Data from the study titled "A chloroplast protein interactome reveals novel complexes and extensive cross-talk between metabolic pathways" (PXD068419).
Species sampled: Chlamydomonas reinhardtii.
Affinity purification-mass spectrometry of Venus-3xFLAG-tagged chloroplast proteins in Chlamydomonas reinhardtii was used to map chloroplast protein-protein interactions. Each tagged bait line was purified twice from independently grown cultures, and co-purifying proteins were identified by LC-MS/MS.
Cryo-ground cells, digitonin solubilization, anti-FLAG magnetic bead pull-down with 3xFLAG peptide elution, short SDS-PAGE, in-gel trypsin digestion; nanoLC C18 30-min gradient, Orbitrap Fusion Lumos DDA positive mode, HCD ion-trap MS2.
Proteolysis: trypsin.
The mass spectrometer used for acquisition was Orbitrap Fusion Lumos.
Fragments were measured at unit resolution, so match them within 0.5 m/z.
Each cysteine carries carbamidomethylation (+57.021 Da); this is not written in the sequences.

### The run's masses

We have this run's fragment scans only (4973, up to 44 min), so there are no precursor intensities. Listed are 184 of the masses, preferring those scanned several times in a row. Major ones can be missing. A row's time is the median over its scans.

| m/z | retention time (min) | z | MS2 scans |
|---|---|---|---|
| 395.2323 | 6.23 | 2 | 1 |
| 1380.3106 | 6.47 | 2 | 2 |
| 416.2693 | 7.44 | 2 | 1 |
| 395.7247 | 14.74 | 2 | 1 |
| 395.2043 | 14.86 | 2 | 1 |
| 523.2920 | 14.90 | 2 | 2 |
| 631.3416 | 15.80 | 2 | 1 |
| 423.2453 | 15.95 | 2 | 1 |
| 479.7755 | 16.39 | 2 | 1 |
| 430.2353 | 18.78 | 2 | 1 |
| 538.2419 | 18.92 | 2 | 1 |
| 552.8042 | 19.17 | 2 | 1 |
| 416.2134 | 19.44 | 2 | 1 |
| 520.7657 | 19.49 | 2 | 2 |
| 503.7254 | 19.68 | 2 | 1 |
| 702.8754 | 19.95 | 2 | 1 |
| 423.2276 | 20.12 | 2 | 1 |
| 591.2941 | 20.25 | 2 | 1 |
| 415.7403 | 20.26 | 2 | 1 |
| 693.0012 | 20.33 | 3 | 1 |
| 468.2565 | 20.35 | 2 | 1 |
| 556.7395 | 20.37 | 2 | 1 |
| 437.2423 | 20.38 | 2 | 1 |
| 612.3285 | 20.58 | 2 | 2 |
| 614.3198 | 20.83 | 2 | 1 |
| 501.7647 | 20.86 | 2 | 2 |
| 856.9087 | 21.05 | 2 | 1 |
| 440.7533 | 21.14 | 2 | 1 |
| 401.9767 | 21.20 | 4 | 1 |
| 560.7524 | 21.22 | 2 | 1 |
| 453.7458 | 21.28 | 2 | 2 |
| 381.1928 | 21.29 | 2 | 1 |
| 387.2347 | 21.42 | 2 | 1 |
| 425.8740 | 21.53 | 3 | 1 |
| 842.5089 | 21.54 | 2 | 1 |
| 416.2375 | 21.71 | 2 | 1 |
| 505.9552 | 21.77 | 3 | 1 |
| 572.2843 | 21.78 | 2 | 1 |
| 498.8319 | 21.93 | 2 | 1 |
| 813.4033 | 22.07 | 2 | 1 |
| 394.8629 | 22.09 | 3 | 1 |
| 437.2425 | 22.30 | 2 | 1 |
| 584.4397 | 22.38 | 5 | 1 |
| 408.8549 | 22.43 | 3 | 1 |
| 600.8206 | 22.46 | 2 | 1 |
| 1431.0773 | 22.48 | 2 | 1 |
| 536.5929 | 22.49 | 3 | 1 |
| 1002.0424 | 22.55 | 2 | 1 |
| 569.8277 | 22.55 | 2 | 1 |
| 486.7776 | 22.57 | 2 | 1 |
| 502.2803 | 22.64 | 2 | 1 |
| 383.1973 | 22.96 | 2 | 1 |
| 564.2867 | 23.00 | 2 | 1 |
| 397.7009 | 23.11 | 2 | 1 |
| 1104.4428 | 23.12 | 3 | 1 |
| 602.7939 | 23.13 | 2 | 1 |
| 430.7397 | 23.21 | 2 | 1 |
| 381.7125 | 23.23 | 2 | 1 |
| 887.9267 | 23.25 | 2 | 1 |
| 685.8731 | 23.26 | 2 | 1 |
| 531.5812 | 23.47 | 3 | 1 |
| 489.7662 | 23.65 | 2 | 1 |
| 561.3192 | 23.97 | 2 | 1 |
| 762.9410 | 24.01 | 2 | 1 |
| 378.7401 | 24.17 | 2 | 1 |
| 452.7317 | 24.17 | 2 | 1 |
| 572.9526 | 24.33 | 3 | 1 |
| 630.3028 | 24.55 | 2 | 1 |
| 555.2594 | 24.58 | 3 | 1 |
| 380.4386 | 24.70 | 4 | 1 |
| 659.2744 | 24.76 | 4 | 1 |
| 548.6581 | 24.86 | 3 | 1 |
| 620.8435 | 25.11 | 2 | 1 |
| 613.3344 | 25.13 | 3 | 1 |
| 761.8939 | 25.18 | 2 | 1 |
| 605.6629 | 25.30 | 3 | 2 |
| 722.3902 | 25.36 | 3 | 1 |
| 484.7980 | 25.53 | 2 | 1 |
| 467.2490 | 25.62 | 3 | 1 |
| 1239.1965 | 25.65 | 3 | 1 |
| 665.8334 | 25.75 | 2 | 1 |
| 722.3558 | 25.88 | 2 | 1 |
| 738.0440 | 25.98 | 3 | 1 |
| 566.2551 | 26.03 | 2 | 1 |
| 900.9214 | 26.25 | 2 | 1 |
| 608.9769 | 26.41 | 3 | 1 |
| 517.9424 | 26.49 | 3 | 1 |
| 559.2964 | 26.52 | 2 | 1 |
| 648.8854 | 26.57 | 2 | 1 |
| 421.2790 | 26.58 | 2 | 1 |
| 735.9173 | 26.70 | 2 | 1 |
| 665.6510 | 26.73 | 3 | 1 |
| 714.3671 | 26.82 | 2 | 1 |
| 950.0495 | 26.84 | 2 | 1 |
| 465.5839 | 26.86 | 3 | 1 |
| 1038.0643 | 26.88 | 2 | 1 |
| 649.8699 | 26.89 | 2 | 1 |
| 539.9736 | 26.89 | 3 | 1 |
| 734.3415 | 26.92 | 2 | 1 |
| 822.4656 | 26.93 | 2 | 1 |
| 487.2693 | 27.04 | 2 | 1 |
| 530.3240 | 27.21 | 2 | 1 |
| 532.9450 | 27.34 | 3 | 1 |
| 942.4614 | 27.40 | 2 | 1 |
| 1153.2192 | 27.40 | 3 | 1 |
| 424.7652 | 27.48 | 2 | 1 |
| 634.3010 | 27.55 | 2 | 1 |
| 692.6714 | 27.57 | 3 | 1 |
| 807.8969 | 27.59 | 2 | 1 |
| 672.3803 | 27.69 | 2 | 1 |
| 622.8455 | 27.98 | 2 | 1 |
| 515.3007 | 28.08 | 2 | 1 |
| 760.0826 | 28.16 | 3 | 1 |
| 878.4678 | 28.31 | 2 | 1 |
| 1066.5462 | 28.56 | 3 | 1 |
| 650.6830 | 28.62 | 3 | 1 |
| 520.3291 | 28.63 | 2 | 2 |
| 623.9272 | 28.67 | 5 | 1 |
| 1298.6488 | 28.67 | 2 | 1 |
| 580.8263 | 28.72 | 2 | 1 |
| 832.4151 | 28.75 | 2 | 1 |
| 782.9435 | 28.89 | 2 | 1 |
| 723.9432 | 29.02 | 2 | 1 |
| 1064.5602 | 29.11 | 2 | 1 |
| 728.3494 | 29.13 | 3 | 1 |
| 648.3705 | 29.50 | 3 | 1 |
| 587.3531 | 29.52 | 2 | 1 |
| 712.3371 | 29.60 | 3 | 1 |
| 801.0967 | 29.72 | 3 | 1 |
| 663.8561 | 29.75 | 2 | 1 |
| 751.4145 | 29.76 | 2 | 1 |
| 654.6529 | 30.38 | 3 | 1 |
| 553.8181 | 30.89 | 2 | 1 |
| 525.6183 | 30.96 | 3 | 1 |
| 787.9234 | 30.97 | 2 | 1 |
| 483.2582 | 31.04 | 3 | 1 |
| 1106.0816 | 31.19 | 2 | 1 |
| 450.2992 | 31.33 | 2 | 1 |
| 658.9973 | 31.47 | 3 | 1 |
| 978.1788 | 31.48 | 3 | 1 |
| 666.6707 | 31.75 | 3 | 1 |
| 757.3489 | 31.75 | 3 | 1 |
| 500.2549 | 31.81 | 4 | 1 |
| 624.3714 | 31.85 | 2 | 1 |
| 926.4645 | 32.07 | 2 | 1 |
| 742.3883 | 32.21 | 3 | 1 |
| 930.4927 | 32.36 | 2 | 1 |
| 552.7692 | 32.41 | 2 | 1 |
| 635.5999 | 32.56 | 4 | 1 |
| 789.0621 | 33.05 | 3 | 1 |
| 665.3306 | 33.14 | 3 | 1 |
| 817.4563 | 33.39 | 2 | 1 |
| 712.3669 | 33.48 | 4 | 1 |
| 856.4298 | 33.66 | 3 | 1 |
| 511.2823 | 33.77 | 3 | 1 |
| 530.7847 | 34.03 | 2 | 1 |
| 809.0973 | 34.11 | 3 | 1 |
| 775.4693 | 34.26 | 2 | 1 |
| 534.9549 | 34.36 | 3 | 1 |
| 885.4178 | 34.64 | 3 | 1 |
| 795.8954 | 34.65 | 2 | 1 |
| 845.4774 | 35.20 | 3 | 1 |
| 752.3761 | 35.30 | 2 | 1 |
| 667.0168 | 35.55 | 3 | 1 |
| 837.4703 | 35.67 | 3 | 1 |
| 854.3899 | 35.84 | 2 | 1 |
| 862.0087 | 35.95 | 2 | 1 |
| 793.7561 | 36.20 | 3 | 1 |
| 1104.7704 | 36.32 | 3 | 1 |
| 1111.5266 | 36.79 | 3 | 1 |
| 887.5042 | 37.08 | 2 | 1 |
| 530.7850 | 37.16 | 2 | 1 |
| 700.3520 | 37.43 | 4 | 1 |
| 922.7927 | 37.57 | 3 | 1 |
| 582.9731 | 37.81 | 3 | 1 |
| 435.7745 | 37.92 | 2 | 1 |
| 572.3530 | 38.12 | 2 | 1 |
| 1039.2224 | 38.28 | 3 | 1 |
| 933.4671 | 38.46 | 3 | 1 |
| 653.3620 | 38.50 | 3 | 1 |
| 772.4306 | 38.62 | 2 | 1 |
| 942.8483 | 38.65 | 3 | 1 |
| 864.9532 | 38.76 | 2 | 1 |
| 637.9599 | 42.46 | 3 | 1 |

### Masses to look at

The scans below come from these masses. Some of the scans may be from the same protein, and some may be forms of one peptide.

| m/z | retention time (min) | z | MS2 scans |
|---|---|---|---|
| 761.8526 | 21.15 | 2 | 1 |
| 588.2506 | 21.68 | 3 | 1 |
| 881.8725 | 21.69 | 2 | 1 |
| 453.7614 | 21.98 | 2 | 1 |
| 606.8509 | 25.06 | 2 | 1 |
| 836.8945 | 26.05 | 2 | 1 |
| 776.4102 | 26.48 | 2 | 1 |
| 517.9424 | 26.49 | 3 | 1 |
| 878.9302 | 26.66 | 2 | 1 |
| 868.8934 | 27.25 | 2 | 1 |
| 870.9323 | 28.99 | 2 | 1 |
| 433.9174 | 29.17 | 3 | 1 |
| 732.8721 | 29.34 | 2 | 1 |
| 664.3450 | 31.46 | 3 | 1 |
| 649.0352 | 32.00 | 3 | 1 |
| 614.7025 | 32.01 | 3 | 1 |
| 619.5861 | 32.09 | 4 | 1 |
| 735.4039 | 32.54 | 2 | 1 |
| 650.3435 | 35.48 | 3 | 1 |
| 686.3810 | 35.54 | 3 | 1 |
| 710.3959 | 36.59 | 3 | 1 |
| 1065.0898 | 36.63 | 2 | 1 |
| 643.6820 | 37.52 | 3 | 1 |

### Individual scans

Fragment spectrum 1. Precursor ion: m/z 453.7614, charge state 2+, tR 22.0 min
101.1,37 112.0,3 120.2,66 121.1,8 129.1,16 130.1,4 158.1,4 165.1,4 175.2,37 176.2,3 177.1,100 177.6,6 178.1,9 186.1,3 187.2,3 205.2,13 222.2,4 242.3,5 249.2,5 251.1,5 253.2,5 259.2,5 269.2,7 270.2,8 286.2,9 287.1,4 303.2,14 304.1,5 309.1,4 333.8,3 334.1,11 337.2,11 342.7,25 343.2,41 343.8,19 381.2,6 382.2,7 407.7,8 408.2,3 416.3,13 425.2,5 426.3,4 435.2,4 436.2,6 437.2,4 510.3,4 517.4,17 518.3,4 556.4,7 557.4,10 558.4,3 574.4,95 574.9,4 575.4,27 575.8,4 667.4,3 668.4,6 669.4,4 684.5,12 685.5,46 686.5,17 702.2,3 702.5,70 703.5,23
Proposed peptide: GFQGTIKR
P(correct): 0.99
Fragment annotation:
* 120.2 = immonium F
* 158.1 = y1-NH3
* 175.2 = y1
* 177.1 = a2
* 205.2 = b2
* 286.2 = y2-NH3
* 303.2 = y2
* 342.7 = y6-H2O++
* 416.3 = y3
* 517.4 = y4
* 518.3 = y4 isotope
* 556.4 = y5-H2O
* 557.4 = y5-NH3
* 558.4 = y5-NH3 isotope
* 574.4 = y5
* 684.5 = y6-H2O
* 685.5 = y6-NH3
* 686.5 = y6-NH3 isotope
* 702.5 = y6
* 703.5 = y6 isotope

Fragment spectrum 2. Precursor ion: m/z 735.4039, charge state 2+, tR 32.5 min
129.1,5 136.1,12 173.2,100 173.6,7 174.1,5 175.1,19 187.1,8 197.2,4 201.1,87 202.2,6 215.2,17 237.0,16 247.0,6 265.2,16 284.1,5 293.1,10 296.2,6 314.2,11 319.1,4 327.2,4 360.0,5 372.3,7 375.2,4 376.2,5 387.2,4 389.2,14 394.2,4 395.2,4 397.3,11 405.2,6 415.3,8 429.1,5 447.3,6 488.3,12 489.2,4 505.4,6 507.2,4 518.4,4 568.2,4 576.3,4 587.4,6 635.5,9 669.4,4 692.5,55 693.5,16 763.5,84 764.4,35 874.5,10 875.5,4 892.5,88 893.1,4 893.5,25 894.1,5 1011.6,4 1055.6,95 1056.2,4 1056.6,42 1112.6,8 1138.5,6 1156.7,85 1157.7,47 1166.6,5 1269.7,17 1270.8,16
Proposed peptide: SLLTYEAGFVTLR
P(correct): 0.99
Fragment annotation:
* 136.1 = immonium Y
* 173.2 = a2
* 175.1 = y1
* 201.1 = b2
* 296.2 = b3-H2O
* 314.2 = b3
* 372.3 = y3-NH3
* 387.2 = a4
* 389.2 = y3
* 397.3 = b4-H2O
* 415.3 = b4
* 488.3 = y4
* 489.2 = y4 isotope
* 635.5 = y5 or y11++
* 692.5 = y6
* 693.5 = y6 isotope
* 763.5 = y7
* 764.4 = y7 isotope
* 874.5 = y8-H2O
* 892.5 = y8
* 1055.6 = y9
* 1138.5 = y10-H2O
* 1156.7 = y10
* 1157.7 = y10 isotope
* 1269.7 = y11
* 1270.8 = y11 isotope

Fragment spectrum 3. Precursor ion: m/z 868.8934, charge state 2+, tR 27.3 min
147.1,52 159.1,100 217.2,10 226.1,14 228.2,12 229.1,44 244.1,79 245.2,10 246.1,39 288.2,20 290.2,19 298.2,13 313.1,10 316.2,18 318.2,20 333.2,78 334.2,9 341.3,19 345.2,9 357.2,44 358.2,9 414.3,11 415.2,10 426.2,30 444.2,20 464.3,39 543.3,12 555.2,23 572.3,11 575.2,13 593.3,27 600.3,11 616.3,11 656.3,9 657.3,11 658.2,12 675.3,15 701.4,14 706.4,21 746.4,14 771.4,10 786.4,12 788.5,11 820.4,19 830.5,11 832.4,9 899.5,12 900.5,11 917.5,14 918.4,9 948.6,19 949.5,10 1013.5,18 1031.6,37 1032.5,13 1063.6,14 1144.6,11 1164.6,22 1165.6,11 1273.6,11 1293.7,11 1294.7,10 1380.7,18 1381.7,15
Proposed peptide: [Acetyl]-ADQSETDKNIEMWK
P(correct): 0.99
Fragment annotation:
* 147.1 = y1
* 159.1 = immonium W
* 229.1 = b2
* 316.2 = y2-NH3
* 333.2 = y2
* 357.2 = b3
* 358.2 = b3 isotope
* 426.2 = b4-H2O
* 444.2 = b4
* 464.3 = y3
* 555.2 = b5-H2O
* 593.3 = y4
* 656.3 = b6-H2O
* 657.3 = b6-NH3
* 706.4 = y5
* 820.4 = y6
* 899.5 = b8-H2O
* 917.5 = b8
* 918.4 = b8 isotope
* 948.6 = y7
* 949.5 = y7 isotope
* 1013.5 = b9-H2O
* 1031.6 = b9
* 1032.5 = b9 isotope
* 1063.6 = y8
* 1144.6 = b10
* 1164.6 = y9
* 1165.6 = y9 isotope
* 1273.6 = b11
* 1293.7 = y10
* 1294.7 = y10 isotope
* 1380.7 = y11
* 1381.7 = y11 isotope

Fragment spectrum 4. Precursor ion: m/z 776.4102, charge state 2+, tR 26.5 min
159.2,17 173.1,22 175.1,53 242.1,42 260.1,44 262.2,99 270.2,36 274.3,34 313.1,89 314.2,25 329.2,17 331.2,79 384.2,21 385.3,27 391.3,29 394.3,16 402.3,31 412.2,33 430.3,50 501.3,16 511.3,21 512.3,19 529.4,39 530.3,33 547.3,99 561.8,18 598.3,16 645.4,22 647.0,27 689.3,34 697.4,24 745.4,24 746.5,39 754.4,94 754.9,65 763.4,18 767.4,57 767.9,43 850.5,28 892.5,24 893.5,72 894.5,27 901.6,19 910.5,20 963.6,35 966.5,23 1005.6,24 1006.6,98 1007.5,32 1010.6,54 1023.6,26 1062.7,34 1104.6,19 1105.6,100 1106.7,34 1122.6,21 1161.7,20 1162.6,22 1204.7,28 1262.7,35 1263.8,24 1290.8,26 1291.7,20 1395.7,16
Proposed peptide: TGTAVVLFTDRESR
P(correct): 0.99
Fragment annotation:
* 159.2 = b2
* 175.1 = y1
* 242.1 = b3-H2O
* 260.1 = b3
* 262.2 = y2
* 313.1 = b4-H2O
* 331.2 = b4
* 391.3 = y3
* 412.2 = b5-H2O
* 430.3 = b5
* 501.3 = a6
* 511.3 = b6-H2O
* 529.4 = b6
* 547.3 = y4
* 561.8 = y9++
* 645.4 = y5-NH3
* 647.0 = y11++
* 697.4 = y12++
* 745.4 = y6-H2O
* 763.4 = y6
* 767.4 = prec-H2O++
* 892.5 = y7-H2O
* 910.5 = y7
* 1005.6 = b10
* 1023.6 = y8
* 1104.6 = y9-H2O
* 1122.6 = y9
* 1161.7 = b11
* 1204.7 = y10-NH3
* 1290.8 = b12
* 1291.7 = b12 isotope

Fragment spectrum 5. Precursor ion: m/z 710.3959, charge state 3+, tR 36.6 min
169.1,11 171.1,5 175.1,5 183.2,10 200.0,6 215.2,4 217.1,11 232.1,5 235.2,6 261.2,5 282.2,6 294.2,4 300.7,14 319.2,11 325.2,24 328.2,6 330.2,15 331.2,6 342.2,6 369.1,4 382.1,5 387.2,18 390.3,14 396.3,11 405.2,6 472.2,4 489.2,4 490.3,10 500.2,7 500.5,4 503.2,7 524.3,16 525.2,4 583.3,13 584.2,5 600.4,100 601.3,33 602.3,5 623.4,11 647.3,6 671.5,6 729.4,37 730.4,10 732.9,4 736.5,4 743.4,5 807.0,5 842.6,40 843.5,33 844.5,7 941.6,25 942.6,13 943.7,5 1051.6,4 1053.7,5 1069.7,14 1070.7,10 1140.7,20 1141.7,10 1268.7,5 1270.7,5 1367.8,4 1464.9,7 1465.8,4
Proposed peptide: GIFSLFPVQAQVLEPIASGR
P(correct): 0.99
Fragment annotation:
* 171.1 = b2
* 175.1 = y1
* 215.2 = y2-NH3
* 232.1 = y2
* 300.7 = y6++
* 319.2 = y3
* 387.2 = b4-H2O
* 390.3 = y4
* 405.2 = b4
* 490.3 = a5
* 503.2 = y5
* 583.3 = y6-NH3
* 584.2 = y6-NH3 isotope
* 600.4 = y6
* 601.3 = y6 isotope
* 729.4 = y7
* 730.4 = y7 isotope
* 842.6 = y8
* 941.6 = y9
* 942.6 = y9 isotope
* 1051.6 = y10-H2O
* 1069.7 = y10
* 1070.7 = y10 isotope
* 1140.7 = y11
* 1141.7 = y11 isotope
* 1268.7 = y12
* 1270.7 = b12-NH3
* 1367.8 = y13
* 1464.9 = y14
* 1465.8 = y14 isotope

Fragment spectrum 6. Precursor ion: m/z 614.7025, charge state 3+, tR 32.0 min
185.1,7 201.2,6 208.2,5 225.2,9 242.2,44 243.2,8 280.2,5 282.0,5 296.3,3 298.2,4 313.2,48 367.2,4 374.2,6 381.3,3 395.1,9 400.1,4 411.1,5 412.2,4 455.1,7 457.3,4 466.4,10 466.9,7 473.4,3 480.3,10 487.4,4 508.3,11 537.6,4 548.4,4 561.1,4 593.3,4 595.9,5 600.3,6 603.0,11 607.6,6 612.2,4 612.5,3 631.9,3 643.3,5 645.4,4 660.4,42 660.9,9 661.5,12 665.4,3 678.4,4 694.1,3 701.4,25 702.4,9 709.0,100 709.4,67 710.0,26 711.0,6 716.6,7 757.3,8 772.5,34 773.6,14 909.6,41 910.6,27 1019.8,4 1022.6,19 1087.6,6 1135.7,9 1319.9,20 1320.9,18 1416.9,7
Proposed peptide: LQALPPSLLHATLLAAGR
P(correct): 0.99
Fragment annotation:
* 225.2 = b2-NH3
* 242.2 = b2
* 296.3 = b3-NH3
* 313.2 = b3
* 374.2 = y4
* 487.4 = y5
* 600.3 = y6
* 603.0 = y12-H2O++
* 660.4 = y13++
* 678.4 = b13++
* 701.4 = y7
* 702.4 = y7 isotope
* 709.0 = y14++
* 772.5 = y8
* 773.6 = y8 isotope
* 909.6 = y9
* 910.6 = y9 isotope
* 1022.6 = y10
* 1135.7 = y11
* 1319.9 = y13
* 1320.9 = y13 isotope
* 1416.9 = y14

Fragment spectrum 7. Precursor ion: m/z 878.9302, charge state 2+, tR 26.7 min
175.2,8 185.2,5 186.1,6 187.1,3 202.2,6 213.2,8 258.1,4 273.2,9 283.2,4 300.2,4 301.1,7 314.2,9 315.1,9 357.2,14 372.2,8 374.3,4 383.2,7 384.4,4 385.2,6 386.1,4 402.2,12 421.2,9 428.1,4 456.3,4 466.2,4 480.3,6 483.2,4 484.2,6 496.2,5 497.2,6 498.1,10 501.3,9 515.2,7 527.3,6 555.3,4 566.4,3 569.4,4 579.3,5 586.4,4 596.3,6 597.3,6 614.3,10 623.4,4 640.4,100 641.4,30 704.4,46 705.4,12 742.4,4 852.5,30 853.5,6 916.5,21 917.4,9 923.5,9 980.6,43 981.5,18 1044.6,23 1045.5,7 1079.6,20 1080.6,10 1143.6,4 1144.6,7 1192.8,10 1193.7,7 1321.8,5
Proposed peptide: VSNAELVGAPDPADVM[Oxidation]R
P(correct): 0.99
Fragment annotation:
* 175.2 = y1
* 187.1 = b2
* 273.2 = a3
* 283.2 = b3-H2O
* 301.1 = b3
* 372.2 = b4
* 421.2 = y3
* 483.2 = b5-H2O
* 484.2 = b5-NH3
* 501.3 = b5
* 586.4 = a6
* 596.3 = b6-H2O
* 597.3 = b6-NH3
* 614.3 = b6
* 704.4 = y6
* 705.4 = y6 isotope
* 916.5 = y8
* 917.4 = y8 isotope
* 1044.6 = y10
* 1045.5 = y10 isotope
* 1143.6 = y11

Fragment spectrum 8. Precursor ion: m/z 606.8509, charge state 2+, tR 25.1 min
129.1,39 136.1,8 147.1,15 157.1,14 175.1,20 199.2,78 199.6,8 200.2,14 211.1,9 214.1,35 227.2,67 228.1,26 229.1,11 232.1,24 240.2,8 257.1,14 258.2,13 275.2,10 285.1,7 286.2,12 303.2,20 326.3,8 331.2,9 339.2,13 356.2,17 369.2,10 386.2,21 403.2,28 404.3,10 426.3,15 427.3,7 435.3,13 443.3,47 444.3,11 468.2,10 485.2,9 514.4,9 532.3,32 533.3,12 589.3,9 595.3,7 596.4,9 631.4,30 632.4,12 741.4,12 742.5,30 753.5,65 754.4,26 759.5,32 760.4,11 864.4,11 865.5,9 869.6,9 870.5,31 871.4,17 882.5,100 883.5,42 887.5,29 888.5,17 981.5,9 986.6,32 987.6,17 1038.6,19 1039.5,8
Proposed peptide: LLVQQVEGAQK
P(correct): 0.99
Fragment annotation:
* 129.1 = y1-H2O
* 147.1 = y1
* 199.2 = a2
* 227.2 = b2
* 275.2 = y2
* 326.3 = b3
* 403.2 = y4
* 404.3 = y4 isotope
* 426.3 = a4
* 532.3 = y5
* 533.3 = y5 isotope
* 631.4 = y6
* 632.4 = y6 isotope
* 741.4 = y7-H2O
* 742.5 = y7-NH3
* 759.5 = y7
* 760.4 = y7 isotope
* 870.5 = y8-NH3
* 871.4 = y8-NH3 isotope
* 887.5 = y8
* 888.5 = y8 isotope
* 986.6 = y9
* 987.6 = y9 isotope

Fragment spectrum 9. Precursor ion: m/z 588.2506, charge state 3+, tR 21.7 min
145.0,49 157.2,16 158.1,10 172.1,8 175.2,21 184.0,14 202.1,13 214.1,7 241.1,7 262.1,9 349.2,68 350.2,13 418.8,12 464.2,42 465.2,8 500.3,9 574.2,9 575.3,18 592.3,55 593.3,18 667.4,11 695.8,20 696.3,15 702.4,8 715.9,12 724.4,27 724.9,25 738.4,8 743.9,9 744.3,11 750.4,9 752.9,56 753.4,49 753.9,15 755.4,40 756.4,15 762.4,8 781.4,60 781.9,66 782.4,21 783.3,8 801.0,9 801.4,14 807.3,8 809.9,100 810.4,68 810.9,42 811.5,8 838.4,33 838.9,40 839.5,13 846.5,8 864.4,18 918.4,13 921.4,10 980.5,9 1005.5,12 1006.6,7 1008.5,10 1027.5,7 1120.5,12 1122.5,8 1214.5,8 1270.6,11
Proposed peptide: SGGGGGGGRDSYYQDSSR
P(correct): 0.99
Fragment annotation:
* 145.0 = b2
* 157.2 = y1-H2O
* 175.2 = y1
* 184.0 = b3-H2O
* 202.1 = b3
* 241.1 = b4-H2O
* 262.1 = y2
* 349.2 = y3
* 350.2 = y3 isotope
* 464.2 = y4
* 465.2 = y4 isotope
* 574.2 = y5-H2O
* 575.3 = y5-NH3
* 592.3 = y5
* 593.3 = y5 isotope
* 667.4 = y11++
* 695.8 = y12++
* 724.4 = y13++
* 738.4 = y6-NH3
* 743.9 = y14-H2O++
* 752.9 = y14++
* 755.4 = y6
* 756.4 = y6 isotope
* 781.4 = y15++
* 801.0 = y16-H2O++
* 809.9 = y16++
* 838.4 = y17++
* 918.4 = y7
* 1005.5 = y8
* 1006.6 = y8 isotope
* 1008.5 = b12
* 1120.5 = y9

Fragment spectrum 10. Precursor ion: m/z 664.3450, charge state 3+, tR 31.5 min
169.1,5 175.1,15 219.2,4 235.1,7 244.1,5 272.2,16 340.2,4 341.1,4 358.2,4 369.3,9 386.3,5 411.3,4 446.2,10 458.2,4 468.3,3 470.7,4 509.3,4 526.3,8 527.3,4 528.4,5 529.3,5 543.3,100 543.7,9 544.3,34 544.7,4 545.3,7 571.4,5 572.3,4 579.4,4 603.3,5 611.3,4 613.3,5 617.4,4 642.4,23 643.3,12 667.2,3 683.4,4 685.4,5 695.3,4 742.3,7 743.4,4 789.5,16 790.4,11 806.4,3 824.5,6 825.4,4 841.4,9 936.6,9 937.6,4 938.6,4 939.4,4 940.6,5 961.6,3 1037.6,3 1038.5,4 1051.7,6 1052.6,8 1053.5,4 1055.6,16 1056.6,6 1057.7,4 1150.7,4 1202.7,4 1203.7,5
Proposed peptide: LDKVDNGVVDFFVPAAER
P(correct): 0.99
Fragment annotation:
* 175.1 = y1
* 272.2 = y5++
* 340.2 = b3-NH3
* 446.2 = y4
* 528.4 = b10++
* 543.3 = y5
* 571.4 = b5
* 642.4 = y6
* 643.3 = y6 isotope
* 685.4 = b6
* 742.3 = b7
* 743.4 = b7 isotope
* 789.5 = y7
* 824.5 = b8-NH3
* 841.4 = b8
* 936.6 = y8
* 937.6 = y8 isotope
* 939.4 = y17++
* 940.6 = b9
* 1037.6 = b10-H2O
* 1038.5 = b10-NH3
* 1051.7 = y9
* 1055.6 = b10
* 1056.6 = b10 isotope
* 1150.7 = y10
* 1202.7 = b11

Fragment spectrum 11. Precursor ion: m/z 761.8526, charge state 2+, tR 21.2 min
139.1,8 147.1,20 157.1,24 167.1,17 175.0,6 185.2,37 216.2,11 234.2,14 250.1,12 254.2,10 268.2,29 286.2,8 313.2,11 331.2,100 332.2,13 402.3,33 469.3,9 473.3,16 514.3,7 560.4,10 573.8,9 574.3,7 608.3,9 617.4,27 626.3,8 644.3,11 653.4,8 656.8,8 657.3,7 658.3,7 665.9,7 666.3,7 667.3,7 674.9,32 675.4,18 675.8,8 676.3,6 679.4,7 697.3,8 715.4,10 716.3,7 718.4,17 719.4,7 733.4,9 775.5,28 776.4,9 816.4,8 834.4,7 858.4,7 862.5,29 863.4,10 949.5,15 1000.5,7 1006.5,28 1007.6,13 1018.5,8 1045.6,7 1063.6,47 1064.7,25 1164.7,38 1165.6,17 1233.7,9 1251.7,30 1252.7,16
Proposed peptide: SSPSTGGSSGTGSAAPSK
P(correct): 0.99
Fragment annotation:
* 147.1 = a2 or y1
* 157.1 = b2-H2O
* 175.0 = b2
* 216.2 = y2-H2O
* 234.2 = y2
* 254.2 = b3-H2O
* 313.2 = y3-H2O
* 331.2 = y3
* 402.3 = y4
* 473.3 = y5
* 560.4 = y6
* 573.8 = y14-H2O++
* 574.3 = b7
* 617.4 = y7
* 626.3 = y15++
* 644.3 = b8-NH3
* 665.9 = y16-H2O++
* 674.9 = y16++
* 718.4 = y8
* 719.4 = y8 isotope
* 775.5 = y9
* 776.4 = y9 isotope
* 862.5 = y10
* 863.4 = y10 isotope
* 949.5 = y11
* 1006.5 = y12
* 1007.6 = y12 isotope
* 1045.6 = y13-H2O
* 1063.6 = y13
* 1064.7 = y13 isotope
* 1164.7 = y14
* 1165.6 = y14 isotope
* 1233.7 = y15-H2O
* 1251.7 = y15
* 1252.7 = y15 isotope

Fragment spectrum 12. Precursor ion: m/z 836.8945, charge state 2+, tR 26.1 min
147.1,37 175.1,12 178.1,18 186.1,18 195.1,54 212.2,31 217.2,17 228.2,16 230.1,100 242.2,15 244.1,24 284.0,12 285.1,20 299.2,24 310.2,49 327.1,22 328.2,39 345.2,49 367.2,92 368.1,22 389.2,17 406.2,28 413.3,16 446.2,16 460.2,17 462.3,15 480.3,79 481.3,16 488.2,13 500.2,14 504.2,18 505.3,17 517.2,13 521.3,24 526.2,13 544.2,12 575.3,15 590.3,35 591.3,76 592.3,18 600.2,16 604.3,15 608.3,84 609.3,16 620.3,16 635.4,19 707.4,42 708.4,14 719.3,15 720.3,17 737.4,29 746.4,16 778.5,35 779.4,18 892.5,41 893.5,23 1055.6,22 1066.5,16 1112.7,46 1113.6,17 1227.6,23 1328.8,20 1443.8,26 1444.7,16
Proposed peptide: TQDTDGYNAVQIGYK
P(correct): 0.99
Fragment annotation:
* 147.1 = y1
* 212.2 = b2-H2O
* 230.1 = b2
* 310.2 = y2
* 327.1 = b3-H2O
* 328.2 = b3-NH3
* 345.2 = b3
* 367.2 = y3
* 368.1 = y3 isotope
* 446.2 = b4
* 462.3 = y4-H2O
* 480.3 = y4
* 481.3 = y4 isotope
* 544.2 = b5-NH3
* 590.3 = y5-H2O
* 591.3 = y5-NH3
* 592.3 = y5-NH3 isotope
* 600.2 = b6-H2O
* 608.3 = y5
* 609.3 = y5 isotope
* 707.4 = y6
* 708.4 = y6 isotope
* 778.5 = y7
* 779.4 = y7 isotope
* 892.5 = y8
* 893.5 = y8 isotope
* 1055.6 = y9
* 1112.7 = y10
* 1113.6 = y10 isotope
* 1227.6 = y11
* 1328.8 = y12
* 1443.8 = y13
* 1444.7 = y13 isotope

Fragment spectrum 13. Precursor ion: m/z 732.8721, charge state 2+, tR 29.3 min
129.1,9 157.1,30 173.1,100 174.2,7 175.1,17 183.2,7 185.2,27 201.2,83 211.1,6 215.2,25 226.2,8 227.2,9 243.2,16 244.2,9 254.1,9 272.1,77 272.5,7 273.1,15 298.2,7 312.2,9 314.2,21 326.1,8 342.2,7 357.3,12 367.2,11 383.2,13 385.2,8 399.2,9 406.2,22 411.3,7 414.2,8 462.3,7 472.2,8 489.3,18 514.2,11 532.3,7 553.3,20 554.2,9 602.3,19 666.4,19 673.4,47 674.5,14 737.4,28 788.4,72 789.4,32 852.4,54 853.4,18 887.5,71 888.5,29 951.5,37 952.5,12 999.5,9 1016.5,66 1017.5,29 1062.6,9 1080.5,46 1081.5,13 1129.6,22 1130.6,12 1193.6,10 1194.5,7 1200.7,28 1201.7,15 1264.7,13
Proposed peptide: SIALEVDALM[Oxidation]SGSR
P(correct): 0.99
Fragment annotation:
* 157.1 = y1-H2O
* 173.1 = a2
* 175.1 = y1
* 183.2 = b2-H2O
* 201.2 = b2
* 254.1 = b3-H2O
* 272.1 = b3
* 357.3 = a4
* 367.2 = b4-H2O
* 385.2 = b4
* 406.2 = y4
* 514.2 = b5
* 553.3 = y5
* 554.2 = y5 isotope
* 666.4 = y6
* 737.4 = y7
* 852.4 = y8
* 853.4 = y8 isotope
* 951.5 = y9
* 952.5 = y9 isotope
* 1062.6 = y10-H2O
* 1080.5 = y10
* 1081.5 = y10 isotope
* 1193.6 = y11
* 1194.5 = y11 isotope
* 1264.7 = y12

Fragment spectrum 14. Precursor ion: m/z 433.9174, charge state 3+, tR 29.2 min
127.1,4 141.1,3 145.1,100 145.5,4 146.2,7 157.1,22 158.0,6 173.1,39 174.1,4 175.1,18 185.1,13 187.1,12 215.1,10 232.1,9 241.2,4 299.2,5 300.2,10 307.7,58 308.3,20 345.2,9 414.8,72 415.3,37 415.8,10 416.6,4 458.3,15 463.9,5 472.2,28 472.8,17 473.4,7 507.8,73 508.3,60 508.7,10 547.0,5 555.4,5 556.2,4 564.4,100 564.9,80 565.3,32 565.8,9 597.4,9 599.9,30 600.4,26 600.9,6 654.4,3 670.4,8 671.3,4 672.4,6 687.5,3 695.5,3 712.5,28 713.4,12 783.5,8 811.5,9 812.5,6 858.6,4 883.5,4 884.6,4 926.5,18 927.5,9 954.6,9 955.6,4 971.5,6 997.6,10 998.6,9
Proposed peptide: TALADVDRLIGR
P(correct): 0.99
Fragment annotation:
* 145.1 = a2
* 157.1 = y1-H2O
* 173.1 = b2
* 175.1 = y1
* 215.1 = y2-NH3
* 232.1 = y2
* 307.7 = y5++
* 345.2 = y3
* 414.8 = y7++
* 458.3 = y4
* 472.2 = b5 or y8++
* 507.8 = y9++
* 564.4 = y10++
* 597.4 = y5-NH3
* 599.9 = y11++
* 712.5 = y6-NH3
* 713.4 = y6-NH3 isotope
* 811.5 = y7-NH3
* 812.5 = y7-NH3 isotope
* 926.5 = y8-NH3
* 927.5 = y8-NH3 isotope
* 997.6 = y9-NH3

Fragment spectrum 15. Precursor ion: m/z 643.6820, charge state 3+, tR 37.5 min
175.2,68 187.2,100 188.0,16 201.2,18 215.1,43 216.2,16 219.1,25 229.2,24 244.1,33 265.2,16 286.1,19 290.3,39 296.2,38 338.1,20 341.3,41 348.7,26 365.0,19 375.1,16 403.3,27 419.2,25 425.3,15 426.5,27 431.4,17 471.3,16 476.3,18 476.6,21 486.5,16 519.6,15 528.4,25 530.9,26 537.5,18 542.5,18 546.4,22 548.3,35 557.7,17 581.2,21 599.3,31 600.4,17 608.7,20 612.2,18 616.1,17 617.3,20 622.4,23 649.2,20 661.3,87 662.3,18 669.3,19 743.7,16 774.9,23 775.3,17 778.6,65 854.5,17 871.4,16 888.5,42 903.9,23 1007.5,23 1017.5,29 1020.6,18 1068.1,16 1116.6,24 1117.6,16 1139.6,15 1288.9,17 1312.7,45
Proposed peptide: TLAFALPVVENLLEEDR
P(correct): 0.99
Fragment annotation:
* 175.2 = y1
* 187.2 = a2
* 215.1 = b2
* 286.1 = b3
* 290.3 = y2
* 419.2 = y3
* 476.3 = a5
* 548.3 = y4
* 599.3 = b6-H2O or y10-H2O++
* 608.7 = y10++
* 617.3 = b6
* 661.3 = y5
* 662.3 = y5 isotope
* 888.5 = y7
* 1017.5 = y8
* 1116.6 = y9
* 1117.6 = y9 isotope
* 1312.7 = y11

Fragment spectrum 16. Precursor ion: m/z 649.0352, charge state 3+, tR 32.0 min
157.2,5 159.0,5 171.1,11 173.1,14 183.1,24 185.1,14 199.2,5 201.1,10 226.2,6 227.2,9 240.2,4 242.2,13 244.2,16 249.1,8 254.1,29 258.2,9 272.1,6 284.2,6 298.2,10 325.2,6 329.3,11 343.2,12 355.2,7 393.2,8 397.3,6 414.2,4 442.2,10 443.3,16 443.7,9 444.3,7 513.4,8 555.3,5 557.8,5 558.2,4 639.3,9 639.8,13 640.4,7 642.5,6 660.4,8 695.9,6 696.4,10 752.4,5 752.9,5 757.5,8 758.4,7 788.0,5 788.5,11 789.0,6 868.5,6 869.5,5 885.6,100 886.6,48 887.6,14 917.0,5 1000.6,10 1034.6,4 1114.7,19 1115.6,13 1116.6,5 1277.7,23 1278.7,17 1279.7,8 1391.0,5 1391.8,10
Proposed peptide: LSAVALLYNDPQFRLPK
P(correct): 0.99
Fragment annotation:
* 173.1 = a2
* 183.1 = b2-H2O
* 201.1 = b2
* 226.2 = y2-H2O
* 227.2 = y2-NH3
* 244.2 = y2
* 254.1 = b3-H2O
* 272.1 = b3
* 343.2 = a4
* 442.2 = b5
* 443.3 = y7++
* 513.4 = y4
* 555.3 = b6
* 557.8 = y9++
* 639.3 = y10++
* 642.5 = y5-H2O
* 660.4 = y5
* 695.9 = y11++
* 752.4 = y12++
* 788.0 = y13++
* 788.5 = y6
* 868.5 = y7-NH3
* 885.6 = y7
* 886.6 = y7 isotope
* 1000.6 = y8
* 1114.7 = y9
* 1115.6 = y9 isotope
* 1277.7 = y10
* 1278.7 = y10 isotope

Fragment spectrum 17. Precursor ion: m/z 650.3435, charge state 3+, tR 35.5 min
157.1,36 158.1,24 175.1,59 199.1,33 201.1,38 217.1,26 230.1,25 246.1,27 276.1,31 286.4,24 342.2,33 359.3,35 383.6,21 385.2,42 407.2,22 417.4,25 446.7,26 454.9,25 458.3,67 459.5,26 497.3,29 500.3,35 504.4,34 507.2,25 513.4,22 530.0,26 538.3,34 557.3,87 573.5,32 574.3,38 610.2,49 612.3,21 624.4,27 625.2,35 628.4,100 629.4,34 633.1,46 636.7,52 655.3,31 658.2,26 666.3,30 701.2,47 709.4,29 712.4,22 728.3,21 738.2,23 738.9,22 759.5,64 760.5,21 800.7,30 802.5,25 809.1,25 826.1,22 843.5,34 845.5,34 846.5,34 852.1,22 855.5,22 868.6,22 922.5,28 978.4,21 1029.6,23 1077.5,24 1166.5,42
Proposed peptide: ALAAGLQSAEDYMAVVLAR
P(correct): 0.99
Fragment annotation:
* 157.1 = a2 or y1-H2O
* 175.1 = y1
* 246.1 = y2
* 359.3 = y3
* 458.3 = y4
* 459.5 = y4 isotope
* 497.3 = b6
* 557.3 = y5
* 628.4 = y6
* 629.4 = y6 isotope
* 712.4 = b8
* 759.5 = y7
* 760.5 = y7 isotope
* 843.5 = b17-H2O++
* 922.5 = y8
* 1166.5 = y10

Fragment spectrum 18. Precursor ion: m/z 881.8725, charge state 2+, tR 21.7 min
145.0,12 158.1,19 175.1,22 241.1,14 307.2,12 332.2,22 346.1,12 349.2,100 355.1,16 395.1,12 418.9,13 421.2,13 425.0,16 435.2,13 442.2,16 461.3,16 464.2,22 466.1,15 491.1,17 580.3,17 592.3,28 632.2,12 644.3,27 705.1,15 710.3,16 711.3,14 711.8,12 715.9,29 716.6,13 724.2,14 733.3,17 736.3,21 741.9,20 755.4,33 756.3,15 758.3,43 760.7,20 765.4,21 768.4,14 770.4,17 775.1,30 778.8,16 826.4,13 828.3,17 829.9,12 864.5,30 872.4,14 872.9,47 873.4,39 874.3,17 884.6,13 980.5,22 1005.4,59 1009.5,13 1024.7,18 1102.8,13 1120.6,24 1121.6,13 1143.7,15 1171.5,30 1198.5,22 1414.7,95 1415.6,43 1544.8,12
Same neutral mass as scan 9, in a different charge state and at about the same time. Shared peaks include scan 9's b2, y1, y3, y4, y5, y6, y8 and y9.
Proposed peptide: SGGGGGGGRDSYYQDSSR
P(correct): 0.99
Fragment annotation:
* 145.0 = b2
* 158.1 = y1-NH3
* 175.1 = y1
* 241.1 = b4-H2O
* 332.2 = y3-NH3
* 349.2 = y3
* 355.1 = b6-H2O
* 464.2 = y4
* 592.3 = y5
* 755.4 = y6
* 756.3 = y6 isotope
* 758.3 = b10
* 828.3 = b11-NH3
* 872.9 = prec-H2O++
* 980.5 = a12
* 1005.4 = y8
* 1120.6 = y9
* 1121.6 = y9 isotope
* 1171.5 = b13
* 1414.7 = b15
* 1415.6 = b15 isotope

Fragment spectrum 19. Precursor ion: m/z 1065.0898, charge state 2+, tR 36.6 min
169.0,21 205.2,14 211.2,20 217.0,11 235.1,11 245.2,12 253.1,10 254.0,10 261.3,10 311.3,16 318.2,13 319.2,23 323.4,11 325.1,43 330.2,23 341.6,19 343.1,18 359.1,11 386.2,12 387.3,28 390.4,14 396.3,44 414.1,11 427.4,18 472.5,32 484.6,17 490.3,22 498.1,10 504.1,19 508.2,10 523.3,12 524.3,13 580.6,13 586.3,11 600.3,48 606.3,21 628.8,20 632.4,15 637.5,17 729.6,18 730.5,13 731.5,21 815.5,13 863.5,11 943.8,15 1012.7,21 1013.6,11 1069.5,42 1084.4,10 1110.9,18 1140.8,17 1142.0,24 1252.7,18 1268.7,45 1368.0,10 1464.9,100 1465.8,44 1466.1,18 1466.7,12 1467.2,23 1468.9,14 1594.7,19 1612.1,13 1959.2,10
The same neutral mass as scan 5, in a different charge state and at about the same time. The peaks in common include scan 5's y4, y6, y7, y10, y11, y12, y13 and y14.
Proposed peptide: GIFSLFPVQAQVLEPIASGR
P(correct): 0.99
Fragment annotation:
* 318.2 = b3
* 319.2 = y3
* 387.3 = b4-H2O
* 390.4 = y4
* 490.3 = a5
* 600.3 = y6
* 637.5 = a6
* 729.6 = y7
* 1069.5 = y10
* 1140.8 = y11
* 1268.7 = y12
* 1368.0 = y13
* 1464.9 = y14
* 1465.8 = y14 isotope
* 1612.1 = y15
* 1959.2 = y18

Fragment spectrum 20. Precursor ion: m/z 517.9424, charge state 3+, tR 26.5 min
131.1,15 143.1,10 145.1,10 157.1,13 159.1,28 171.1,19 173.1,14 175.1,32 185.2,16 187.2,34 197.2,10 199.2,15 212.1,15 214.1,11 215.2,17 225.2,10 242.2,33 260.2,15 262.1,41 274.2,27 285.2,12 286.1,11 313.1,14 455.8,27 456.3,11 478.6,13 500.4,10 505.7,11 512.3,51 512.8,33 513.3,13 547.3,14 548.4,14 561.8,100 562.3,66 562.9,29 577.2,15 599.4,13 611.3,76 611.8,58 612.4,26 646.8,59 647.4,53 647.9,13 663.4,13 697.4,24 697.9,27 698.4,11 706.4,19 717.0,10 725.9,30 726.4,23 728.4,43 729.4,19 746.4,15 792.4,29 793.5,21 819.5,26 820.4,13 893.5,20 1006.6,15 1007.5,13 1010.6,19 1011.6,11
Same neutral mass as scan 4, at another charge and at about the same time. Shared peaks include that scan's b2, b3, y1, y2, y4, y9++, y11++ and y12++.
Proposed peptide: TGTAVVLFTDRESR
P(correct): 0.99
Fragment annotation:
* 131.1 = a2
* 157.1 = y1-H2O
* 159.1 = b2
* 175.1 = y1
* 242.2 = b3-H2O
* 260.2 = b3
* 262.1 = y2
* 274.2 = y4++
* 455.8 = y7++
* 547.3 = y4
* 561.8 = y9++
* 611.3 = y10++
* 646.8 = y11++
* 697.4 = y12++
* 725.9 = y13++
* 746.4 = y6-NH3

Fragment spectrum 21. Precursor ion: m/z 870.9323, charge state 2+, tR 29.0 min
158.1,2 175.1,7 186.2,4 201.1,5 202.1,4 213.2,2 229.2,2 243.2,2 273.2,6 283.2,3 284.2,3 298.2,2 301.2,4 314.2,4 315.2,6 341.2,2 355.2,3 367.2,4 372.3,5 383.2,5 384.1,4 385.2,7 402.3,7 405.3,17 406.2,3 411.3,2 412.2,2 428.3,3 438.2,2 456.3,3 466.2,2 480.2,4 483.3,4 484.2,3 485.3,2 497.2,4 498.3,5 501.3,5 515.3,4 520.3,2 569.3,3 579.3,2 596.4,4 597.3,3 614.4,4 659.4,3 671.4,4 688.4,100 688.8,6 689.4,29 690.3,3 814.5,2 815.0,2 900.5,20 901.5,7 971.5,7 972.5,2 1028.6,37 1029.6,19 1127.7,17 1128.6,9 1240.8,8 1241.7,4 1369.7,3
Relative to scan 7, this peptide measures about 16.00 Da lighter. The peaks in common include that scan's b3, b4, b5, b6 and y1. Shifted by that mass: scan 7's y3 to 405.3, y6 to 688.4, y8 to 900.5, y10 to 1028.6, y11 to 1127.7.
Proposed peptide: VSNAELVGAPDPADVMR
P(correct): 0.99
Fragment annotation:
* 158.1 = y1-NH3
* 175.1 = y1
* 273.2 = a3
* 283.2 = b3-H2O
* 301.2 = b3
* 355.2 = b4-NH3
* 372.3 = b4
* 405.3 = y3
* 406.2 = y3 isotope
* 483.3 = b5-H2O
* 501.3 = b5
* 520.3 = y4
* 596.4 = b6-H2O
* 614.4 = b6
* 671.4 = y6-NH3
* 688.4 = y6
* 900.5 = y8
* 901.5 = y8 isotope
* 971.5 = y9
* 972.5 = y9 isotope
* 1028.6 = y10
* 1029.6 = y10 isotope
* 1127.7 = y11
* 1128.6 = y11 isotope
* 1240.8 = y12
* 1241.7 = y12 isotope
* 1369.7 = y13

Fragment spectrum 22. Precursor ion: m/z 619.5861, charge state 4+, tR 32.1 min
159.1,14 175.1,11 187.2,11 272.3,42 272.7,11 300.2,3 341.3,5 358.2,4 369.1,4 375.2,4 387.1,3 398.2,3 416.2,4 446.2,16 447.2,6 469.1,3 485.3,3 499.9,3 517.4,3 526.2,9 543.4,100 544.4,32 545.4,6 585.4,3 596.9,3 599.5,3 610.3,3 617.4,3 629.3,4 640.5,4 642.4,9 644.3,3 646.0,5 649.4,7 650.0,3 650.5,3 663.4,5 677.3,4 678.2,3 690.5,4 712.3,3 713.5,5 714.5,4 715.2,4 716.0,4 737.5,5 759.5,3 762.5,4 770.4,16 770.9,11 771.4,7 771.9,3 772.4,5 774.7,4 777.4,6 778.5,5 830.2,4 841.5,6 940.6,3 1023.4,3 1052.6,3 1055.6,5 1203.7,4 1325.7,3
Against scan 10, the neutral mass is about 484.30 Da heavier. Recurring here: that scan's y1, y4, y5 and y6. Shifted by that mass, divided by the ion's charge: that scan's b5 to 1055.6 (b10 here), b8 to 1325.7 (b13 here), b10++ to 770.4 (b15++ here).
Proposed peptide: SVLGKLDKVDNGVVDFFVPAAER
P(correct): 0.99
Fragment annotation:
* 159.1 = a2
* 175.1 = y1
* 187.2 = b2
* 272.3 = a3
* 300.2 = b3
* 358.2 = y3-NH3
* 375.2 = y3
* 446.2 = y4
* 447.2 = y4 isotope
* 485.3 = b5
* 526.2 = y9++ or y5-NH3
* 543.4 = y5
* 544.4 = y5 isotope
* 585.4 = b11++
* 642.4 = y6
* 663.4 = b13++
* 713.5 = b7
* 770.4 = b15++
* 940.6 = b9
* 1055.6 = b10
* 1325.7 = b13

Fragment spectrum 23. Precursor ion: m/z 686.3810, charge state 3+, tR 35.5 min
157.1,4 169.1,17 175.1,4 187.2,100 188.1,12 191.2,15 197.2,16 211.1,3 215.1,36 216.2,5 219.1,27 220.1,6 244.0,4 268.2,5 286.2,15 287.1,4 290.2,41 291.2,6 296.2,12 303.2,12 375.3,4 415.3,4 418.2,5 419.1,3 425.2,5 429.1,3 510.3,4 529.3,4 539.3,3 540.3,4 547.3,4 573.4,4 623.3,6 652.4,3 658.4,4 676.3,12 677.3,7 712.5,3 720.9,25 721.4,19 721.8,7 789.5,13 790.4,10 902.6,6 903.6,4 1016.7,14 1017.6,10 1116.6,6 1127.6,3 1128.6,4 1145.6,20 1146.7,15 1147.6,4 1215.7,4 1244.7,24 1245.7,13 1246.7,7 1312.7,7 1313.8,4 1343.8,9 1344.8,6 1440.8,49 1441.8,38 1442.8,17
Relative to scan 15, this peptide measures about 128.10 Da heavier. Shared peaks include that scan's b2 and b3. Shifted by that mass: that scan's y1 to 303.2 (y2 here), y2 to 418.2 (y3 here), y3 to 547.3 (y4 here), y4 to 676.3 (y5 here), y5 to 789.5 (y6 here).
Proposed peptide: TLAFALPVVENLLEEDRK
P(correct): 0.99
Fragment annotation:
* 187.2 = a2
* 197.2 = b2-H2O
* 215.1 = b2
* 268.2 = b3-H2O
* 286.2 = b3
* 303.2 = y2
* 415.3 = b4-H2O
* 418.2 = y3
* 529.3 = y4-H2O
* 547.3 = y4
* 573.4 = y9++
* 658.4 = y5-H2O
* 676.3 = y5
* 720.9 = y12++
* 789.5 = y6
* 902.6 = y7
* 903.6 = y7 isotope
* 1016.7 = y8
* 1017.6 = y8 isotope
* 1127.6 = y9-H2O
* 1128.6 = y9-NH3
* 1145.6 = y9
* 1146.7 = y9 isotope
* 1244.7 = y10
* 1245.7 = y10 isotope
* 1343.8 = y11
* 1344.8 = y11 isotope
* 1440.8 = y12
* 1441.8 = y12 isotope

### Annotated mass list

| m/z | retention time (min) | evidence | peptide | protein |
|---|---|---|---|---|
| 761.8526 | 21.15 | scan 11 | SSPSTGGSSGTGSAAPSK | RNA helicase (A0A2K3CQR4) |
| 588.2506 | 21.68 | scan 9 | SGGGGGGGRDSYYQDSSR | RNA helicase (A0A2K3CQR4) |
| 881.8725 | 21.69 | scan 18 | SGGGGGGGRDSYYQDSSR | RNA helicase (A0A2K3CQR4) |
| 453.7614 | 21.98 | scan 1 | GFQGTIKR | Large ribosomal subunit protein uL3c (A8JE35) |
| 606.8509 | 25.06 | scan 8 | LLVQQVEGAQK | RNA helicase (A0A2K3CQR4) |
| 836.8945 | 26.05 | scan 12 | TQDTDGYNAVQIGYK | Large ribosomal subunit protein uL3c (A8JE35) |
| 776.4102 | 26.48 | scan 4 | TGTAVVLFTDRESR | RNA helicase (A0A2K3CQR4) |
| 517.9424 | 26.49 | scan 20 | TGTAVVLFTDRESR | RNA helicase (A0A2K3CQR4) |
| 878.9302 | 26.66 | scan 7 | VSNAELVGAPDPADVM[Oxidation]R | RNA helicase (A0A2K3CQR4) |
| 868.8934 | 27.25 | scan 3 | [Acetyl]-ADQSETDKNIEMWK | Eukaryotic release factor 1 (Q8VZZ5) |
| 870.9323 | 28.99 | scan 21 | VSNAELVGAPDPADVMR | RNA helicase (A0A2K3CQR4) |
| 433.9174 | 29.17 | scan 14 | TALADVDRLIGR | RNA helicase (A0A2K3CQR4) |
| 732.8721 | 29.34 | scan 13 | SIALEVDALM[Oxidation]SGSR | RNA helicase (A0A2K3CQR4) |
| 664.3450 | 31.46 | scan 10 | LDKVDNGVVDFFVPAAER | RNA helicase (A0A2K3CQR4) |
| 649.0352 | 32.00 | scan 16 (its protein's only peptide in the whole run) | LSAVALLYNDPQFRLPK | Hydroxyproline-rich glycoprotein (A0A2K3E152) (rests on one peptide) |
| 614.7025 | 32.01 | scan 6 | LQALPPSLLHATLLAAGR | RAP domain-containing protein (A0A2K3D8D8) |
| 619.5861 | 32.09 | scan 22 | SVLGKLDKVDNGVVDFFVPAAER | RNA helicase (A0A2K3CQR4) |
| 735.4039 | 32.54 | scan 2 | SLLTYEAGFVTLR | RNA helicase (A0A2K3CQR4) |
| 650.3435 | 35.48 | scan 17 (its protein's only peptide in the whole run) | ALAAGLQSAEDYMAVVLAR | RRM domain-containing protein (A0A2K3D6H8) (rests on one peptide) |
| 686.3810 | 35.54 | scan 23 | TLAFALPVVENLLEEDRK | RNA helicase (A0A2K3CQR4) |
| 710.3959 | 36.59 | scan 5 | GIFSLFPVQAQVLEPIASGR | RNA helicase (A0A2K3CQR4) |
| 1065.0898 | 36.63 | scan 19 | GIFSLFPVQAQVLEPIASGR | RNA helicase (A0A2K3CQR4) |
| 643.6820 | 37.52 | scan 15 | TLAFALPVVENLLEEDR | RNA helicase (A0A2K3CQR4) |

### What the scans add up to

- Scans 1 and 12: 2 peptides of Large ribosomal subunit protein uL3c (CHLRE_48g761197v5, A8JE35). These scans cover residues 82-96 and 164-171 of its 259 residues.
- Scans 2, 4, 5, 7, 8, 9, 10, 11, 13, 14, 15, 18, 19, 20, 21, 22 and 23: 13 peptides of RNA helicase (CHLRE_17g727700v5, A0A2K3CQR4). These scans cover residues 100-119, 132-149, 309-319, 432-445, 456-472, 477-499, 528-540, 573-584, 635-648, 767-784 and 793-810 of its 826 residues.